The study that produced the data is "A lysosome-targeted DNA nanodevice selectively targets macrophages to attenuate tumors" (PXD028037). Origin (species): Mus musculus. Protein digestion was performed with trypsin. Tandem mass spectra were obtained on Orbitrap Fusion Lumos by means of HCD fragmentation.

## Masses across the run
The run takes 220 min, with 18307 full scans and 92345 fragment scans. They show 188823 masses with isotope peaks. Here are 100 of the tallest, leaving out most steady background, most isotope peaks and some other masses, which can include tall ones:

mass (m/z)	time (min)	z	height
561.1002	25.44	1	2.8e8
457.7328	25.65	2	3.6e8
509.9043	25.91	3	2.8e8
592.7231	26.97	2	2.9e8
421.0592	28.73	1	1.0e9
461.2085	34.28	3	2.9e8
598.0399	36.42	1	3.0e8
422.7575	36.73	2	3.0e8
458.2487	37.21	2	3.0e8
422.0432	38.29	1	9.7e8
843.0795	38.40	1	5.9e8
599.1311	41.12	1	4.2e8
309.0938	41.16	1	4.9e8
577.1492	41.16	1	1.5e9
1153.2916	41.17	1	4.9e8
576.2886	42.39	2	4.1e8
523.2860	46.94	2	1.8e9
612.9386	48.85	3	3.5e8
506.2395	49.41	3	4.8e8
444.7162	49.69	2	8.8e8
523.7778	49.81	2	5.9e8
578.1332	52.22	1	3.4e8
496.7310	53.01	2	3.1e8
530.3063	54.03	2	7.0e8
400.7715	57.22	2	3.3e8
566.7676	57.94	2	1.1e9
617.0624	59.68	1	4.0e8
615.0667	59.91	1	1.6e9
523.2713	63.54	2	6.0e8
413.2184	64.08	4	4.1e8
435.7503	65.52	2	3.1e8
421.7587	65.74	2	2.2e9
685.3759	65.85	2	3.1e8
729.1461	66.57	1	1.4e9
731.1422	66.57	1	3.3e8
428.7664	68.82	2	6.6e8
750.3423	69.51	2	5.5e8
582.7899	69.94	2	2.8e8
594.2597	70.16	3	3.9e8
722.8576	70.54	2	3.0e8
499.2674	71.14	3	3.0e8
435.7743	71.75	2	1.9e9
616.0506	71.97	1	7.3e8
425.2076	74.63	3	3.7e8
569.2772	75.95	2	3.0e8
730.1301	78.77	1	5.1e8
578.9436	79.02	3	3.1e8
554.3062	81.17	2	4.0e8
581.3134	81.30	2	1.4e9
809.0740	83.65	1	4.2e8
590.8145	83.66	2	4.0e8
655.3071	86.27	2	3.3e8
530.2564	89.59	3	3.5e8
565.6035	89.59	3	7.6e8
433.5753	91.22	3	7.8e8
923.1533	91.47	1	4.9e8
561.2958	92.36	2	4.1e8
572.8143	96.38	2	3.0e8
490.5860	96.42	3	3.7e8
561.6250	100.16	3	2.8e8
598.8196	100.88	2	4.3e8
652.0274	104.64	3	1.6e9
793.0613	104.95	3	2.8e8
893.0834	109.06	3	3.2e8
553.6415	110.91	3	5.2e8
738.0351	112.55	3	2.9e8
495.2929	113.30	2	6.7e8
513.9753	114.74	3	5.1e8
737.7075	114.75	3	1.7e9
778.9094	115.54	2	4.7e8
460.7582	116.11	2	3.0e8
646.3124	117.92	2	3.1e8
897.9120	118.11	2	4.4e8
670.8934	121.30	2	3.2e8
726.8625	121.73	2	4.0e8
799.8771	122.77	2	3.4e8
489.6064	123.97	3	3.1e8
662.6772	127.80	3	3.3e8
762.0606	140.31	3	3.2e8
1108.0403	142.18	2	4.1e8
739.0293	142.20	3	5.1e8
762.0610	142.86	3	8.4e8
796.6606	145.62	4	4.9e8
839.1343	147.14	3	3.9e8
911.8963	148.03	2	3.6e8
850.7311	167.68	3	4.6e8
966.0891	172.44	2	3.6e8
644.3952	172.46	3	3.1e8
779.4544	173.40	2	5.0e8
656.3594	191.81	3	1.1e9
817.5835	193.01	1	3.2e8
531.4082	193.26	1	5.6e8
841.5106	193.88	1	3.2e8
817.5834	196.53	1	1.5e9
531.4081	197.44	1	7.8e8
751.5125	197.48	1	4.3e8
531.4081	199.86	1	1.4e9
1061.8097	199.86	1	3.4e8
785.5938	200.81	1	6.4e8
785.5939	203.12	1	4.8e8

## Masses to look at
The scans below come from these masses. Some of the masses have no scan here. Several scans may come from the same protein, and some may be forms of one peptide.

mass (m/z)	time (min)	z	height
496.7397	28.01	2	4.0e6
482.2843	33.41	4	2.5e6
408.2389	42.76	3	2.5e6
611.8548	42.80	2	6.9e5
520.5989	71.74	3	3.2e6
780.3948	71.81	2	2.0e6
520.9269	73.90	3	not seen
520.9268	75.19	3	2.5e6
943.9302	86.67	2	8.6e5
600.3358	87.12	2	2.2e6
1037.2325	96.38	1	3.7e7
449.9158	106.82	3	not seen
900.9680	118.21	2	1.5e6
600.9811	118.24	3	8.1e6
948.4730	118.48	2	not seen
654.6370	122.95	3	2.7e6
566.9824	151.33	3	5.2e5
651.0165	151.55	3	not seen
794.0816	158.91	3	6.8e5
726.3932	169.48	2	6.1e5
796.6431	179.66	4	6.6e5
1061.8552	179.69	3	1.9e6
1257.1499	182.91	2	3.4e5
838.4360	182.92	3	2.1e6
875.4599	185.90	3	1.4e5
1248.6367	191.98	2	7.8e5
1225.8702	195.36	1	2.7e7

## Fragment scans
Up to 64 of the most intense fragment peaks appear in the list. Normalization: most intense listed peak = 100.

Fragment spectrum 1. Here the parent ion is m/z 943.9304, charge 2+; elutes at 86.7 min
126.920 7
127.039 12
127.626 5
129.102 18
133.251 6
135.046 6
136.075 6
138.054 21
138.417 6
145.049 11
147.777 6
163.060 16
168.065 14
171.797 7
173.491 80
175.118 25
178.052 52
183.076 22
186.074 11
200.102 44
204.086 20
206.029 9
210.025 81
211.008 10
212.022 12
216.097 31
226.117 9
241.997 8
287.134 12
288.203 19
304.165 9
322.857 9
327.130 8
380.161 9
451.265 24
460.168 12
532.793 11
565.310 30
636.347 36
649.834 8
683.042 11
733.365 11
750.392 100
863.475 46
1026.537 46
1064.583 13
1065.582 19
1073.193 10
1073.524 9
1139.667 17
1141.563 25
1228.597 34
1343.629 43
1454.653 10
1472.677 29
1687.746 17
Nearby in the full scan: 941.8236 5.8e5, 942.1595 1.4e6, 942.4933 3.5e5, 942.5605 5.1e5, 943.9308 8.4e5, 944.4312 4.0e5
Explained peaks:
* 136.075 = Y immonium
* 175.118 = y1
* 183.076 = b2-NH3
* 200.102 = b2
* 216.097 = internal QS
* 287.134 = b3
* 288.203 = y2
* 451.265 = y3
* 460.168 = internal SQED
* 565.310 = y4
* 636.347 = y5
* 733.365 = y6-NH3
* 750.392 = y6
* 863.475 = y7
* 1026.537 = y8
* 1141.563 = y9
* 1228.597 = y10
* 1343.629 = y11
* 1454.653 = y12-H2O
* 1472.677 = y12
* 1687.746 = y14
Matches:
1. AQSQEDSDYINANYIR - firm
Source protein: Tyrosine-protein phosphatase non-receptor type 7 (Ptpn7, Q8BUM3)

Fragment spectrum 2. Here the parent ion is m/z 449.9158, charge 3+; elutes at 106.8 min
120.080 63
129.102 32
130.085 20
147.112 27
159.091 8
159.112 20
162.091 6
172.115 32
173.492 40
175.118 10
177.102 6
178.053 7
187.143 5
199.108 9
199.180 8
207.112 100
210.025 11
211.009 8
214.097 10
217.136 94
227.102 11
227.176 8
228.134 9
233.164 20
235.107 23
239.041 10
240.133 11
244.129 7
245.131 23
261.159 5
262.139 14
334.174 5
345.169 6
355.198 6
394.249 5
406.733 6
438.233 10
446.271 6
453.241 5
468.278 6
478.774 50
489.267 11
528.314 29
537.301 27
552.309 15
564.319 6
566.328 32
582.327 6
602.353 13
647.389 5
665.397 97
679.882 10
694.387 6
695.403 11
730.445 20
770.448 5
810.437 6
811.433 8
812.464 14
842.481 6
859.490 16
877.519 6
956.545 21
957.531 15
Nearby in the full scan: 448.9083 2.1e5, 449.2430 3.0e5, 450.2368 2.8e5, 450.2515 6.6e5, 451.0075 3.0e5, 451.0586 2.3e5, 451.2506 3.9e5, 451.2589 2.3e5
Explained peaks:
* 120.080 = F immonium
* 129.102 = y1-H2O
* 130.085 = y1-NH3
* 147.112 = y1
* 217.136 = a2
* 244.129 = y2-H2O
* 245.131 = b2
* 262.139 = y2
* 355.198 = internal PEK
* 478.774 = y8++
* 489.267 = y4
* 552.309 = y9++
* 582.327 = internal PEKLN
* 602.353 = y5
* 730.445 = y6
* 859.490 = b7
* 956.545 = y8
Matches:
1. MLFPEKLNIDK - firm
Source protein: Myosin IF (Myo1f, Q8CG29)

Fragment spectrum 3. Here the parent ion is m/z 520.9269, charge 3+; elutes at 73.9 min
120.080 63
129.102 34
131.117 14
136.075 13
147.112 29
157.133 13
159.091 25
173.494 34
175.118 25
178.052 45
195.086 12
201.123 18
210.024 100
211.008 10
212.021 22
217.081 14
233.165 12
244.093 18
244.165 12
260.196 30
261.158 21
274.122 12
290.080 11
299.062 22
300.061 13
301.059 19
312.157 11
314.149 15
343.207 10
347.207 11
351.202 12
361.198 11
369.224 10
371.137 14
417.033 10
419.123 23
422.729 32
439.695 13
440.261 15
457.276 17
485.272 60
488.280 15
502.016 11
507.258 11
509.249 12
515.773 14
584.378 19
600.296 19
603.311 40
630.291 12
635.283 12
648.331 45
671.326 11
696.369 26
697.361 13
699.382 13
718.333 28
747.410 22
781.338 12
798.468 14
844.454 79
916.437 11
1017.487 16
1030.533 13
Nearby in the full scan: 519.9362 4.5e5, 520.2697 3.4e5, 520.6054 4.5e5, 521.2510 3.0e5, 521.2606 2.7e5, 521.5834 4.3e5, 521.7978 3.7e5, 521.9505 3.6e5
Explained peaks:
* 120.080 = F immonium
* 129.102 = y1-H2O
* 147.112 = y1
* 244.093 = internal GEG
* 260.196 = y2
* 457.276 = a5
* 485.272 = b5
* 488.280 = y4
* 603.311 = y5
* 696.369 = b7
* 718.333 = y6
Matches:
1. KGEGLPNFDN[Deamidated]NNIK - good
Source protein: DnaJ homolog subfamily B member 11 (Dnajb11, Q99KV1)

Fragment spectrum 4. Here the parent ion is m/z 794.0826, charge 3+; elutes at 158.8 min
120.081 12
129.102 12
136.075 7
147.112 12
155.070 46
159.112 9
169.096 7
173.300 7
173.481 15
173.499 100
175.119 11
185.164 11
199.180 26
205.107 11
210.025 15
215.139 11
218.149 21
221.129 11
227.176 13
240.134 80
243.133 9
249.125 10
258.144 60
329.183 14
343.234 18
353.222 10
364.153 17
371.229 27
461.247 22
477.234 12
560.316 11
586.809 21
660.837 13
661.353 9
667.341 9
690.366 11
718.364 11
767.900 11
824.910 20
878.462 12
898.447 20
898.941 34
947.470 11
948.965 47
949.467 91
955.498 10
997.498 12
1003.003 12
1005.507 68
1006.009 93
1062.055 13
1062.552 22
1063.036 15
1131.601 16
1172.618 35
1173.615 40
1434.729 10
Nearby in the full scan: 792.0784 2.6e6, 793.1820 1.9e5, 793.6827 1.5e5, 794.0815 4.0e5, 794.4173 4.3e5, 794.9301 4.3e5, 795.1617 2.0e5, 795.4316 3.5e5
Explained peaks:
* 120.081 = F immonium
* 129.102 = y1-H2O
* 147.112 = y1
* 218.149 = y2
* 240.134 = b3-H2O
* 258.144 = b3
* 329.183 = y3-H2O
* 343.234 = a4
* 353.222 = b4-H2O
* 364.153 = internal TFD
* 371.229 = b4
* 477.234 = internal ITFD
* 586.809 = y10++
* 690.366 = y6
* 824.910 = y14++
* 898.447 = y15++
* 898.941 = y15++ 13C
* 947.470 = y8
* 948.965 = y16++
* 949.467 = y16++ 13C
* 1005.507 = y17++
* 1006.009 = y17++ 13C
* 1062.055 = y18++
* 1062.552 = y18++ 13C
* 1172.618 = y10
* 1173.615 = y10 13C
* 1434.729 = y12
Matches:
1. GSLIITFDVDFPKEQLTEEAK - firm
Source protein: DnaJ homolog subfamily B member 11 (Dnajb11, Q99KV1)

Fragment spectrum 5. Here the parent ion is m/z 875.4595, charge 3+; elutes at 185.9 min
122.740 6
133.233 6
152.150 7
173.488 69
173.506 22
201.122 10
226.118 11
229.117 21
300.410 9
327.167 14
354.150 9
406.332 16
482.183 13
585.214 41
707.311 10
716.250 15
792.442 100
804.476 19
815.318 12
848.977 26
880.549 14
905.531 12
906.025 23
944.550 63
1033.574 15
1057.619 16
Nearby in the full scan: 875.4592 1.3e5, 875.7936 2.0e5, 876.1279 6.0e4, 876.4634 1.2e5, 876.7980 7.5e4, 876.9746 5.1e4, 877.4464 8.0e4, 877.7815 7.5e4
Explained peaks:
* 585.214 = b6
* 716.250 = b7
* 792.442 = y14++
* 815.318 = b8
* 848.977 = y15++
* 905.531 = y16++
Matches:
1. [Gln->pyro-Glu]-QSGVDDMVLLPQITEDAIVSNLRK - tentative
Source protein: Myosin IF (Myo1f, Q8CG29), if the peptide is right

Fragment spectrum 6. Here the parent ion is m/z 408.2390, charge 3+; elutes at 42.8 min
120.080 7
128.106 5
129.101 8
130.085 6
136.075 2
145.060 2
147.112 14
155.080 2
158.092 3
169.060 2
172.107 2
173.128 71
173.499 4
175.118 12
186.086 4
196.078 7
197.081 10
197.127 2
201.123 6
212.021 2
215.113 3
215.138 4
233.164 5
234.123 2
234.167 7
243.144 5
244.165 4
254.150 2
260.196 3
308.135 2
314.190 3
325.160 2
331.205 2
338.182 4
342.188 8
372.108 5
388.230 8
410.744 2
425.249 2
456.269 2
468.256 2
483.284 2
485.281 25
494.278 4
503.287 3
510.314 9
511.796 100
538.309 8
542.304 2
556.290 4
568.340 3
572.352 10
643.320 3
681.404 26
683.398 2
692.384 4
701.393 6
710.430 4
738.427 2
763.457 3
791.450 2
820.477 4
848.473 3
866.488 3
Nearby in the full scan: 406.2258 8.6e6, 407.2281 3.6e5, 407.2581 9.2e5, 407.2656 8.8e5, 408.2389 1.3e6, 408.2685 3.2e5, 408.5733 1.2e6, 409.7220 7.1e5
Explained peaks:
* 155.080 = internal PG
* 158.092 = y1-NH3
* 173.128 = a2
* 175.118 = y1
* 186.086 = internal GQ
* 197.127 = internal PV
* 201.123 = b2
* 215.113 = y2-NH3
* 243.144 = y5++
* 254.150 = internal VPG
* 331.205 = y3
* 342.188 = internal GQR
* 388.230 = y4
* 410.744 = y8-NH3++
* 468.256 = y5-NH3
* 483.284 = y9++
* 485.281 = y5
* 503.287 = y10-NH3++
* 511.796 = y10++
* 542.304 = b5
* 568.340 = y11++
* 681.404 = y7
* 710.430 = a7
* 738.427 = b7
* 820.477 = y8-NH3
Matches:
1. SIGQRPVPGVGR - firm
Source protein: Myosin IF (Myo1f, Q8CG29)

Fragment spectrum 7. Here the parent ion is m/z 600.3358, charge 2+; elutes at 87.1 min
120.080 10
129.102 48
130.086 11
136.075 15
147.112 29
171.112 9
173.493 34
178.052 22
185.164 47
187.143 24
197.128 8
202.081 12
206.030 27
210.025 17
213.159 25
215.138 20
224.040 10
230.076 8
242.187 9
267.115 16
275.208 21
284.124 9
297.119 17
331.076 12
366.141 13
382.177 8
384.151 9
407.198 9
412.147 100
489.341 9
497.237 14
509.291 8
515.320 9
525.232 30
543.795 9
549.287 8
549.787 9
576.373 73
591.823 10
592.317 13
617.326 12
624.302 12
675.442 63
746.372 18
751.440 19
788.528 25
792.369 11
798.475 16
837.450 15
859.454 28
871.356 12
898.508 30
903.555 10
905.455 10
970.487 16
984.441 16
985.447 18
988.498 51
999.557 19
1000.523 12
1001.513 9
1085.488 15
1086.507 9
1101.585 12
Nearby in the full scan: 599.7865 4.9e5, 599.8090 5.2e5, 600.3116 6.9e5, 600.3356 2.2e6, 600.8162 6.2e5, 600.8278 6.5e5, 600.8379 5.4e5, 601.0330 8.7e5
Explained peaks:
* 129.102 = y1-H2O
* 130.086 = y1-NH3
* 147.112 = y1
* 275.208 = y2
* 297.119 = b3
* 384.151 = a4
* 412.147 = b4
* 489.341 = y4
* 497.237 = a5
* 525.232 = b5
* 576.373 = y5
* 591.823 = precursor-NH3++
* 624.302 = b6
* 675.442 = y6
* 788.528 = y7
* 903.555 = y8
Matches:
1. [Gln->pyro-Glu]-QANDLVSTLKK - firm
Source protein: Myosin IF (Myo1f, Q8CG29)

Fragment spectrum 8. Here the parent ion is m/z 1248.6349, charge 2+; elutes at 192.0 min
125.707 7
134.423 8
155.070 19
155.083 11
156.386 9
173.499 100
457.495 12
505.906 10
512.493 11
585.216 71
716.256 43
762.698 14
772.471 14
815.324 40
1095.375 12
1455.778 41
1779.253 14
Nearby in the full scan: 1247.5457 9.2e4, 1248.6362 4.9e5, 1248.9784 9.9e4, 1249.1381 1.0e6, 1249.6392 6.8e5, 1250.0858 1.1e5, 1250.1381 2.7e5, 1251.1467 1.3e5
Explained peaks:
* 585.216 = b6
* 716.256 = b7
* 772.471 = y7
* 815.324 = b8
* 1455.778 = y13
Matches:
1. [Gln->pyro-Glu]-QSGVDDMVLLPQITEDAIVSNLR - tentative
Source protein: Myosin IF (Myo1f, Q8CG29), if the peptide is right

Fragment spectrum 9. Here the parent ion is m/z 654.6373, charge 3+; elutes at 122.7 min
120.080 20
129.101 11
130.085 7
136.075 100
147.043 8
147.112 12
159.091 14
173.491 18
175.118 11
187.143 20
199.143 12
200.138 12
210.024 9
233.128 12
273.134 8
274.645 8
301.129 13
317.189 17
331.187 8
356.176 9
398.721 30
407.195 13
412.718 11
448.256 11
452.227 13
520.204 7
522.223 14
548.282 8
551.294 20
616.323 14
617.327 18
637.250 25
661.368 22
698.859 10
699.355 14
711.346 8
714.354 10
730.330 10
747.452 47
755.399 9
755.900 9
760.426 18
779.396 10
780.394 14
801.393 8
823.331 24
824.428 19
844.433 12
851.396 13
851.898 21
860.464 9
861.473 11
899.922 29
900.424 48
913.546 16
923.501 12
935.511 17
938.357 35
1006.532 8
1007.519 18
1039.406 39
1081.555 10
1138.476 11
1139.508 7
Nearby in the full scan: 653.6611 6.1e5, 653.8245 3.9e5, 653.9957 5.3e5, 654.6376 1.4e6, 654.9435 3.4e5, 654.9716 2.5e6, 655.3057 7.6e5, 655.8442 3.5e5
Explained peaks: none
Matches: unassigned

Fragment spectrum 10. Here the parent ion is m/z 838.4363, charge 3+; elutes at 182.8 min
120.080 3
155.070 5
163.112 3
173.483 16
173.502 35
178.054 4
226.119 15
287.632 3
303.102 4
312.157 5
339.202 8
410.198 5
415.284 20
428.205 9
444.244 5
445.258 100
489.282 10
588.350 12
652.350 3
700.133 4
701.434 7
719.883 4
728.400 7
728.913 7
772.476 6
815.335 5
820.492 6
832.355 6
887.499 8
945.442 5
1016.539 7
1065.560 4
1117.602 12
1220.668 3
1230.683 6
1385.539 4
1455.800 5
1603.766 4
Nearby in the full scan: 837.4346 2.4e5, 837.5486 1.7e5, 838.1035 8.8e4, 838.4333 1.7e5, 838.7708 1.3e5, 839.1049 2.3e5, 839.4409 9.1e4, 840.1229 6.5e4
Explained peaks:
* 339.202 = internal LPQ
* 489.282 = y4
* 588.350 = y5
* 701.434 = y6
* 719.883 = y13-NH3++
* 728.400 = y13++
* 772.476 = y7
* 815.335 = b8-NH3
* 832.355 = b8
* 887.499 = y8
* 945.442 = b9
* 1016.539 = y9
* 1117.602 = y10
* 1230.683 = y11
* 1455.800 = y13
Matches:
1. QSGVDDMVLLPQITEDAIVSNLR - firm
Source protein: Myosin IF (Myo1f, Q8CG29)

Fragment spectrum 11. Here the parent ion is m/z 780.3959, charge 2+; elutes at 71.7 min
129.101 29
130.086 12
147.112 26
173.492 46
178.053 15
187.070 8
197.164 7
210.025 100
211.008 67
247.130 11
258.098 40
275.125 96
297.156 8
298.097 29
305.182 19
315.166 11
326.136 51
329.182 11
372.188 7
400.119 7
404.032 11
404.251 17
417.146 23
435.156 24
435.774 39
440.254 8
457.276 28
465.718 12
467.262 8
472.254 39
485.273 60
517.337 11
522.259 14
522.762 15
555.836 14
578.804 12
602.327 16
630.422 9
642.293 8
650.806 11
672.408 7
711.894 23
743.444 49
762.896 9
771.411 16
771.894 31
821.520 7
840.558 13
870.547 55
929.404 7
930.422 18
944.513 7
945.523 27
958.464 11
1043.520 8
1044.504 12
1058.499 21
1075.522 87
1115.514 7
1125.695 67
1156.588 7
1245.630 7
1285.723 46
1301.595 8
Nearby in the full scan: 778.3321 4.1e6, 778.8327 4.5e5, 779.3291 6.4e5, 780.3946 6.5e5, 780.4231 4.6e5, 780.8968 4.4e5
Relative to scan 3, this peptide measures about 0.98 Da lighter. Recurring here: scan 3's b5 and y1. Moved by the same mass: scan 3's y5 to 602.327.
Explained peaks:
* 129.101 = y1-H2O
* 130.086 = y1-NH3
* 147.112 = y1
* 297.156 = b3-H2O
* 315.166 = b3
* 372.188 = b4
* 457.276 = a5
* 467.262 = b5-H2O
* 472.254 = internal LPNF
* 485.273 = b5
* 602.327 = y5
* 642.293 = b12-NH3++
* 650.806 = b12++
* 771.894 = precursor-NH3++
* 958.464 = b9
* 1058.499 = y9-NH3
* 1075.522 = y9
* 1245.630 = y11
Matches:
1. KGEGLPNFDNNNIK - good
Source protein: DnaJ homolog subfamily B member 11 (Dnajb11, Q99KV1)

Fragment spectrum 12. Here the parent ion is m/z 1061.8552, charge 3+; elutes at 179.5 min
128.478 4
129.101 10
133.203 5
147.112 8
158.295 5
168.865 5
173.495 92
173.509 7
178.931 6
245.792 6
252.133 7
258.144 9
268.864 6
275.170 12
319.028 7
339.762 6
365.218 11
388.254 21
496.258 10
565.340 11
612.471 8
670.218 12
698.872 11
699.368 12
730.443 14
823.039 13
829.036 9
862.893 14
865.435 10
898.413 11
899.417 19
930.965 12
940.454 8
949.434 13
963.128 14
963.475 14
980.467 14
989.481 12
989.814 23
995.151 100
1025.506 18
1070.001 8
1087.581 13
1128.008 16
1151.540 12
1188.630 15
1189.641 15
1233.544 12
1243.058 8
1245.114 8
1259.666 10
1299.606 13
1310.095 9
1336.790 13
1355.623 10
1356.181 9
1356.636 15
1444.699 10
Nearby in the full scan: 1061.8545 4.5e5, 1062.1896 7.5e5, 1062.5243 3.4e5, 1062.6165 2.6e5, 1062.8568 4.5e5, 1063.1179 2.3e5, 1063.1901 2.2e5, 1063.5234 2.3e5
Explained peaks:
* 129.101 = y1-H2O
* 147.112 = y1
* 258.144 = y2-NH3
* 275.170 = y2
* 388.254 = y3
* 565.340 = b6
* 698.872 = y14++
* 699.368 = y14++ 13C
* 730.443 = y6
* 989.481 = b19-H2O++
* 995.151 = y29+++
* 1087.581 = y11
* 1151.540 = y22++
* 1188.630 = y12
* 1189.641 = y12 13C
* 1259.666 = y13
* 1310.095 = y25++
Matches:
1. LSPPGIMSVLDDVC[Carbamidomethyl]ATMHATGGGADQTLLQK - good
Source protein: Myosin IF (Myo1f, Q8CG29)

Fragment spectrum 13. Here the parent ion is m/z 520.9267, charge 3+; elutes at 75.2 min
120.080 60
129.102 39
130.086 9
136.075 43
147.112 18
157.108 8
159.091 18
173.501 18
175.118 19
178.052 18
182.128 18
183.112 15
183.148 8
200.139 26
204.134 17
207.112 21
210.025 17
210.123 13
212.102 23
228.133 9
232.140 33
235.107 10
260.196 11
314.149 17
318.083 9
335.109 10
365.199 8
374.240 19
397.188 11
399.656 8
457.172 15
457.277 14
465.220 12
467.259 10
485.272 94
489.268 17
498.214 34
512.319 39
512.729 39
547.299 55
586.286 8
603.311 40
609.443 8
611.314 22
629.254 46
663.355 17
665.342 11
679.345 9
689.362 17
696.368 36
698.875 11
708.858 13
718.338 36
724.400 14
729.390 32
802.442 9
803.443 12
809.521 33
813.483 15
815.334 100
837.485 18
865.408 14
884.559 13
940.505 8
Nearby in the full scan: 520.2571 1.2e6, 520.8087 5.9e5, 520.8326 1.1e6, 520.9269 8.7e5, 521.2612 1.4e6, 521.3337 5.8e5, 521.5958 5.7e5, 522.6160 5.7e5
The same precursor as scan 3. A modification may sit on another residue here, which would move the fragments between the two sites. Shared peaks include scan 3's b5, b7, y1, y2, y5 and y6.
Explained peaks:
* 120.080 = F immonium
* 129.102 = y1-H2O
* 130.086 = y1-NH3
* 147.112 = y1
* 260.196 = y2
* 374.240 = y3
* 457.277 = a5
* 467.259 = b5-H2O
* 485.272 = b5
* 489.268 = y4
* 586.286 = y5-NH3
* 603.311 = y5
* 679.345 = b7-NH3
* 696.368 = b7
* 718.338 = y6
* 865.408 = y7
Matches:
1. KGEGLPNFDNN[Deamidated]NIK - good
2. KGEGLPNFDNNN[Deamidated]IK - speculative
The peaks do not settle the modification site.
Source protein: DnaJ homolog subfamily B member 11 (Dnajb11, Q99KV1)

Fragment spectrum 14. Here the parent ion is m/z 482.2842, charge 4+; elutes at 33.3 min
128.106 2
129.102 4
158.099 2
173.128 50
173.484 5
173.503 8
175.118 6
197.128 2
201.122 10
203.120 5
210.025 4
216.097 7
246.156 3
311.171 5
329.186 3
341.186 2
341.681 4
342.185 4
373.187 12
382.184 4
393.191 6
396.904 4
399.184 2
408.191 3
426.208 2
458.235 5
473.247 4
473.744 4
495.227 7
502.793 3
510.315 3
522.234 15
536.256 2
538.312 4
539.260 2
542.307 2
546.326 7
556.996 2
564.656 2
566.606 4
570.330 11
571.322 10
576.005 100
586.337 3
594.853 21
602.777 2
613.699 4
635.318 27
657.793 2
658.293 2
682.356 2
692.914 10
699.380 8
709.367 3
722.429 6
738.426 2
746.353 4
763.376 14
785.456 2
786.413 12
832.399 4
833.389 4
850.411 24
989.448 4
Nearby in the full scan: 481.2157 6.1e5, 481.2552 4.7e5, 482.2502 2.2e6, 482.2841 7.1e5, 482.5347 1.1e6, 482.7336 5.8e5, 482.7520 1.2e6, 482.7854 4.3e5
Compared with scan 6, the neutral mass is about 703.41 Da heavier. The peaks in common include scan 6's b2, b5, b7 and y1. Moved by the same mass, divided by the ion's charge: scan 6's y5++ to 594.853 (y11++ here).
Explained peaks:
* 173.128 = a2
* 175.118 = y1
* 197.128 = internal PV
* 201.122 = b2
* 311.171 = internal PGVG
* 396.904 = y11+++
* 542.307 = b5
* 546.326 = y10++
* 556.996 = y15+++
* 576.005 = y16+++
* 586.337 = y11-NH3++
* 594.853 = y11++
* 613.699 = y17+++
* 692.914 = y13++
* 722.429 = y6
* 738.426 = b7
Matches:
1. SIGQRPVPGVGRPKPQPR - good
Source protein: Myosin IF (Myo1f, Q8CG29)
Probable co-eluting peptide: ISQLEM[Oxidation]AR (2+, m/z 482.25): y2 246.156, y3 393.191, y4 522.234, y5 635.318, y6 763.376, y7 850.411

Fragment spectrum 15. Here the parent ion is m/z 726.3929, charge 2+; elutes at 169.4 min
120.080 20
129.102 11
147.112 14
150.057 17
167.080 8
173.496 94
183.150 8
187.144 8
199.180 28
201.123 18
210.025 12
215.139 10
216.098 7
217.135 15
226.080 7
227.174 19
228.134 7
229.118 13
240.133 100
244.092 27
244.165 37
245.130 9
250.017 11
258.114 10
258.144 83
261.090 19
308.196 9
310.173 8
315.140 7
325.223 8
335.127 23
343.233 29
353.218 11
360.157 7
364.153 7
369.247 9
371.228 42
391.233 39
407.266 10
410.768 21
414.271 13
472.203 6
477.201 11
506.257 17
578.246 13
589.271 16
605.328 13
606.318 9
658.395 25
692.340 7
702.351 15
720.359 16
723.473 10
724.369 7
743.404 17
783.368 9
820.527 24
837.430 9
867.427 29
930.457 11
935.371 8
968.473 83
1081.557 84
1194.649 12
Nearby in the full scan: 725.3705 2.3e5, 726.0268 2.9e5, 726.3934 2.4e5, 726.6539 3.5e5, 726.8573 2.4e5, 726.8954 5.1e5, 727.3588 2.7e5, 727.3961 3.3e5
Compared with scan 4, this peptide measures about 928.45 Da lighter. The peaks in common include scan 4's b3, b4 and y1. Moved by the same mass: scan 4's y10 to 244.165 (y2 here).
Explained peaks:
* 120.080 = F immonium
* 129.102 = y1-H2O
* 147.112 = y1
* 187.144 = internal IT-CO
* 199.180 = internal LI-CO
* 201.123 = internal SL
* 215.139 = internal IT
* 217.135 = internal FP-CO
* 227.174 = internal LI
* 240.133 = b3-H2O
* 244.165 = y2
* 245.130 = internal FP
* 258.144 = b3
* 343.233 = a4
* 353.218 = b4-H2O
* 360.157 = internal DFP
* 371.228 = b4
* 391.233 = y3
* 506.257 = y4
* 605.328 = y5
* 702.351 = y6-H2O
* 720.359 = y6
* 867.427 = y7
* 968.473 = y8
* 1081.557 = y9
* 1194.649 = y10
Matches:
1. GSLIITFDVDFPK - firm
Source protein: DnaJ homolog subfamily B member 11 (Dnajb11, Q99KV1)

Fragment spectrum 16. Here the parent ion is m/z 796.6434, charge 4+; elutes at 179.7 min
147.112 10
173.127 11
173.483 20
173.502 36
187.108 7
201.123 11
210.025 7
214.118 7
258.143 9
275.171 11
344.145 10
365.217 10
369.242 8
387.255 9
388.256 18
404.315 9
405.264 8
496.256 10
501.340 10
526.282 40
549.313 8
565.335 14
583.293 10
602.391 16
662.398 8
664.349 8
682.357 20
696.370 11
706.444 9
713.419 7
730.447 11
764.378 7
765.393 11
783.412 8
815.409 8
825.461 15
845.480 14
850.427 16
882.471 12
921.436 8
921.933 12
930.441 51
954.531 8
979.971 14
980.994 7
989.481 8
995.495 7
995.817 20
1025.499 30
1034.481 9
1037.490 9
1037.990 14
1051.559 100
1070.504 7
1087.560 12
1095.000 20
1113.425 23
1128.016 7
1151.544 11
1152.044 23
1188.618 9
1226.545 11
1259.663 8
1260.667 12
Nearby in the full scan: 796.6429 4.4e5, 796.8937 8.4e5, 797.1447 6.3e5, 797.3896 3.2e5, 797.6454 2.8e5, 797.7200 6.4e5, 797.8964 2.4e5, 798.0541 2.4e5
The same neutral mass as scan 12, in a different charge state and at about the same time. The peaks in common include scan 12's y1, y2, y3, y6, y11, y12, y13 and y22++.
Explained peaks:
* 147.112 = y1
* 173.127 = a2
* 187.108 = internal SV
* 201.123 = b2
* 258.143 = y2-NH3
* 275.171 = y2
* 344.145 = internal LDD
* 365.217 = internal PPGI
* 388.256 = y3
* 496.256 = internal PPGIM
* 501.340 = y4
* 565.335 = b6
* 583.293 = internal PPGIMS
* 602.391 = y5
* 696.370 = b7
* 713.419 = y6-NH3
* 730.447 = y6
* 764.378 = y15++
* 765.393 = b8-H2O
* 783.412 = b8
* 845.480 = y7
* 850.427 = y17++
* 882.471 = b9
* 921.436 = y18-H2O++
* 921.933 = y18-NH3++
* 930.441 = y18++
* 979.971 = y19++
* 989.481 = b19-H2O++
* 1037.490 = y20++
* 1037.990 = y20++ 13C
* 1087.560 = y11
* 1095.000 = y21++
* 1151.544 = y22++
* 1152.044 = y22++ 13C
* 1188.618 = y12
* 1259.663 = y13
* 1260.667 = y13 13C
Matches:
1. LSPPGIMSVLDDVC[Carbamidomethyl]ATMHATGGGADQTLLQK - firm
Source protein: Myosin IF (Myo1f, Q8CG29)
Probable co-eluting peptide: VFIM[Oxidation]DSC[Carbamidomethyl]DELIPEYLNFIR (3+, m/z 797.39): y4 549.313, y5 662.398, y6 825.461, y8 1051.559, b9 1113.425

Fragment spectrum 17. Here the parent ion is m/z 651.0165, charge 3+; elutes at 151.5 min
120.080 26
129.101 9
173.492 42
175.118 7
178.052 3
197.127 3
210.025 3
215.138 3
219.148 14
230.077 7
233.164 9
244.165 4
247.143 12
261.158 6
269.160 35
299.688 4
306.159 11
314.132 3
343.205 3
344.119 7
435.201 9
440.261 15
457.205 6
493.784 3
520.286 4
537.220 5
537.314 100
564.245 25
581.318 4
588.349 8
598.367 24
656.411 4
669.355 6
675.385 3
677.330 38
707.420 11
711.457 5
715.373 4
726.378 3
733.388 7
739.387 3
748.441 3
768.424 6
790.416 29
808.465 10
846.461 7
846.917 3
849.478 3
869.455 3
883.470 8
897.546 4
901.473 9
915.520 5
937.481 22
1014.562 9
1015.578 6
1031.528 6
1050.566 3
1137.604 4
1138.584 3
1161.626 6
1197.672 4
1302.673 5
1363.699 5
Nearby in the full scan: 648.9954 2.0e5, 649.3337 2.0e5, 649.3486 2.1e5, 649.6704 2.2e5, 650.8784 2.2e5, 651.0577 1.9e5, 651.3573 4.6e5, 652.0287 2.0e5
Explained peaks:
* 120.080 = F immonium
* 175.118 = y1
* 219.148 = a2
* 247.143 = b2
* 306.159 = y2
* 314.132 = internal PES
* 343.205 = b6++
* 435.201 = y3
* 564.245 = y4
* 581.318 = b10++
* 588.349 = b5
* 677.330 = y5
* 790.416 = y6
* 883.470 = b8-H2O
* 901.473 = b8
* 937.481 = y7
* 1014.562 = b9
* 1050.566 = y8
* 1137.604 = y9
* 1161.626 = b10
* 1363.699 = y11
Matches:
1. VFVKNPESLFLLEEMR - firm
Source protein: Myosin IF (Myo1f, Q8CG29)

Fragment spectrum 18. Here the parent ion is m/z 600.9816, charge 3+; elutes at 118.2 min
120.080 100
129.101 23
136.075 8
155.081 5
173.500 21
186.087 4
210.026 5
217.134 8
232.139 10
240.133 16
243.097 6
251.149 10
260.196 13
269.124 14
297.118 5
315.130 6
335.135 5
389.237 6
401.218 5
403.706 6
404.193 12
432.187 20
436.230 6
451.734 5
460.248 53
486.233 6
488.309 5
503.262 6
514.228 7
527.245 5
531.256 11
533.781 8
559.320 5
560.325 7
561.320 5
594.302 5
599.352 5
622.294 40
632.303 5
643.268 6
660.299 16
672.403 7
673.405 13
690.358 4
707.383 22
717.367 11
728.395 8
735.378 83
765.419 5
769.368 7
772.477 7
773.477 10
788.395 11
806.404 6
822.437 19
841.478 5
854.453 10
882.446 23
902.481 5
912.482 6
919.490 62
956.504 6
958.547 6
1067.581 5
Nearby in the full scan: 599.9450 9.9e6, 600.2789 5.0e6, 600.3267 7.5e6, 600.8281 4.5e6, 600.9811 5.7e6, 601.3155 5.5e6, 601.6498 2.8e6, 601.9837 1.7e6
Explained peaks:
* 120.080 = F immonium
* 136.075 = Y immonium
* 155.081 = internal PG
* 186.087 = internal GQ
* 251.149 = b2
* 260.196 = y2
* 269.124 = internal PGN
* 297.118 = internal GQE-H2O
* 315.130 = internal GQE
* 335.135 = internal GNY
* 389.237 = y3
* 432.187 = internal PGNY
* 436.230 = b4
* 451.734 = y8-NH3++
* 460.248 = y8++
* 488.309 = y4
* 531.256 = internal PGNYV
* 533.781 = y9++
* 594.302 = a6
* 622.294 = b6
* 660.299 = internal PGNYVE
* 707.383 = a7
* 717.367 = b7-H2O
* 735.378 = b7
* 765.419 = y6
* 822.437 = y7
* 854.453 = a8
* 882.446 = b8
* 919.490 = y8
Matches:
1. LHGQEGLFPGNYVEKI - firm
Source protein: Myosin IF (Myo1f, Q8CG29)

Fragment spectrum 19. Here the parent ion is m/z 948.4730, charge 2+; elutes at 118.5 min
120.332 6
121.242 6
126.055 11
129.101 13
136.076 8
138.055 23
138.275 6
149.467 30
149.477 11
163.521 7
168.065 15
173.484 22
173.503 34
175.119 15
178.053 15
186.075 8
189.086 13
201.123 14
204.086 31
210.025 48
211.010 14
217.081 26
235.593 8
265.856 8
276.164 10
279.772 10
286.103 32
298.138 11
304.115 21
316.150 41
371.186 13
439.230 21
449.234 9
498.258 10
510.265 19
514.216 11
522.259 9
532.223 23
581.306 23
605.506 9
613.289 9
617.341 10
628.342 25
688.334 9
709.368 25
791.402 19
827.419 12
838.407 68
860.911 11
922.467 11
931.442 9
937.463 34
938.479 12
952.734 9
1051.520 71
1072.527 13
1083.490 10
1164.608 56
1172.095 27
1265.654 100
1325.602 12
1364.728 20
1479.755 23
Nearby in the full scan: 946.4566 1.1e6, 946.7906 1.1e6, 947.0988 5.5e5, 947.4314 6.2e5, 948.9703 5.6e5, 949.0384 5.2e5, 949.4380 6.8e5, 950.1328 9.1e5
Explained peaks:
* 136.076 = Y immonium
* 175.119 = y1
* 189.086 = a2
* 201.123 = internal SI
* 217.081 = b2
* 276.164 = y2
* 286.103 = b3-H2O
* 298.138 = internal SID-H2O
* 304.115 = b3
* 316.150 = internal SID
* 439.230 = y3
* 510.265 = y4
* 514.216 = b5-H2O
* 532.223 = b5
* 581.306 = y5
* 613.289 = b6-H2O
* 709.368 = y6
* 827.419 = b8-H2O
* 838.407 = y7
* 937.463 = y8
* 1051.520 = y9
* 1164.608 = y10
* 1265.654 = y11
* 1364.728 = y12
* 1479.755 = y13
Matches:
1. SESIDVTLNVEQAAYTR - firm
Source protein: Myosin IF (Myo1f, Q8CG29)

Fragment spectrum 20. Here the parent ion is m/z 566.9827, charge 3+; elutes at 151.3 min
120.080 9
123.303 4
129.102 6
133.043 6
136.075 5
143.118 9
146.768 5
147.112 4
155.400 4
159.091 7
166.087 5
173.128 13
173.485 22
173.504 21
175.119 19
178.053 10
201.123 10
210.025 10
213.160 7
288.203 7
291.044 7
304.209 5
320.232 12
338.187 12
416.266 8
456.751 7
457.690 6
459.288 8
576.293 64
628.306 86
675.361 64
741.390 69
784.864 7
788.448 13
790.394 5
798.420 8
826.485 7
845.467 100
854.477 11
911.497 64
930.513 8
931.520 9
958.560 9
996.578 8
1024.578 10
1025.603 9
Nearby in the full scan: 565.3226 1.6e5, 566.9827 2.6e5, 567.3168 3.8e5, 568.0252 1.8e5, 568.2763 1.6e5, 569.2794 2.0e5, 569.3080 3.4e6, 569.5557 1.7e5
Explained peaks:
* 133.043 = C(cam) immonium
* 175.119 = y1
* 213.160 = internal IV
* 288.203 = y2
* 338.187 = y5++
* 416.266 = y3
* 576.293 = y4
* 628.306 = b6
* 675.361 = y5
* 741.390 = b7
* 788.448 = y6
* 826.485 = a8
* 845.467 = y7
* 854.477 = b8
* 911.497 = b9
* 958.560 = y8
* 1024.578 = b10
Matches:
1. ARGEVDILGIVC[Carbamidomethyl]QLR - firm
Source protein: Tyrosine-protein phosphatase non-receptor type 7 (Ptpn7, Q8BUM3)

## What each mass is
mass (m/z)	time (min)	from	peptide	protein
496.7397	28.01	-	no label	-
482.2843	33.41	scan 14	SIGQRPVPGVGRPKPQPR	Myo1f
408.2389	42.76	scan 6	SIGQRPVPGVGR	Myo1f
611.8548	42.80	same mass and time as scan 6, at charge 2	SIGQRPVPGVGR	Myo1f
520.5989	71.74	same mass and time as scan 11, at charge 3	KGEGLPNFDNNNIK	Dnajb11
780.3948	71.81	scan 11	KGEGLPNFDNNNIK	Dnajb11
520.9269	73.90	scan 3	KGEGLPNFDN[Deamidated]NNIK	Dnajb11
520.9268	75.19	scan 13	KGEGLPNFDNN[Deamidated]NIK (site uncertain)	Dnajb11
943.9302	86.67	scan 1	AQSQEDSDYINANYIR	Ptpn7
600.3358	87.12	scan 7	[Gln->pyro-Glu]-QANDLVSTLKK	Myo1f
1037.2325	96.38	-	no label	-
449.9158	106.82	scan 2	MLFPEKLNIDK	Myo1f
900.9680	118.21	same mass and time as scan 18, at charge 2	LHGQEGLFPGNYVEKI	Myo1f
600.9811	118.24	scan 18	LHGQEGLFPGNYVEKI	Myo1f
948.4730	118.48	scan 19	SESIDVTLNVEQAAYTR	Myo1f
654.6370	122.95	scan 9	no label	-
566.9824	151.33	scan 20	ARGEVDILGIVC[Carbamidomethyl]QLR	Ptpn7
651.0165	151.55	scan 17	VFVKNPESLFLLEEMR	Myo1f
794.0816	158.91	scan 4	GSLIITFDVDFPKEQLTEEAK	Dnajb11
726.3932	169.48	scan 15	GSLIITFDVDFPK	Dnajb11
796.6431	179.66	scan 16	LSPPGIMSVLDDVC[Carbamidomethyl]ATMHATGGGADQTLLQK	Myo1f
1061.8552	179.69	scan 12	LSPPGIMSVLDDVC[Carbamidomethyl]ATMHATGGGADQTLLQK	Myo1f
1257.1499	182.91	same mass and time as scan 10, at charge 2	QSGVDDMVLLPQITEDAIVSNLR	Myo1f
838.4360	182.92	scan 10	QSGVDDMVLLPQITEDAIVSNLR	Myo1f
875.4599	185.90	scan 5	[Gln->pyro-Glu]-QSGVDDMVLLPQITEDAIVSNLRK (uncertain)	Myo1f, if the peptide is right
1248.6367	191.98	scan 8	[Gln->pyro-Glu]-QSGVDDMVLLPQITEDAIVSNLR (uncertain)	Myo1f, if the peptide is right
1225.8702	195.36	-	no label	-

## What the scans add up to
- Scans 1 and 20: 2 peptides of Tyrosine-protein phosphatase non-receptor type 7 (Ptpn7, Q8BUM3). These scans cover residues 141-156 and 312-326 of its 359 residues.
- Scans 2, 6, 7, 10, 12, 14, 16, 17, 18 and 19: 9 peptides of Myosin IF (Myo1f, Q8CG29). These scans cover residues 16-38, 334-350, 452-482, 542-552, 566-576, 674-689, 1023-1040 and 1083-1098 of its 1098 residues. Scans 5 and 8 may belong here too.
- Scans 3, 4, 11, 13 and 15: 3 peptides of DnaJ homolog subfamily B member 11 (Dnajb11, Q99KV1). These scans cover residues 302-336 of its 358 residues.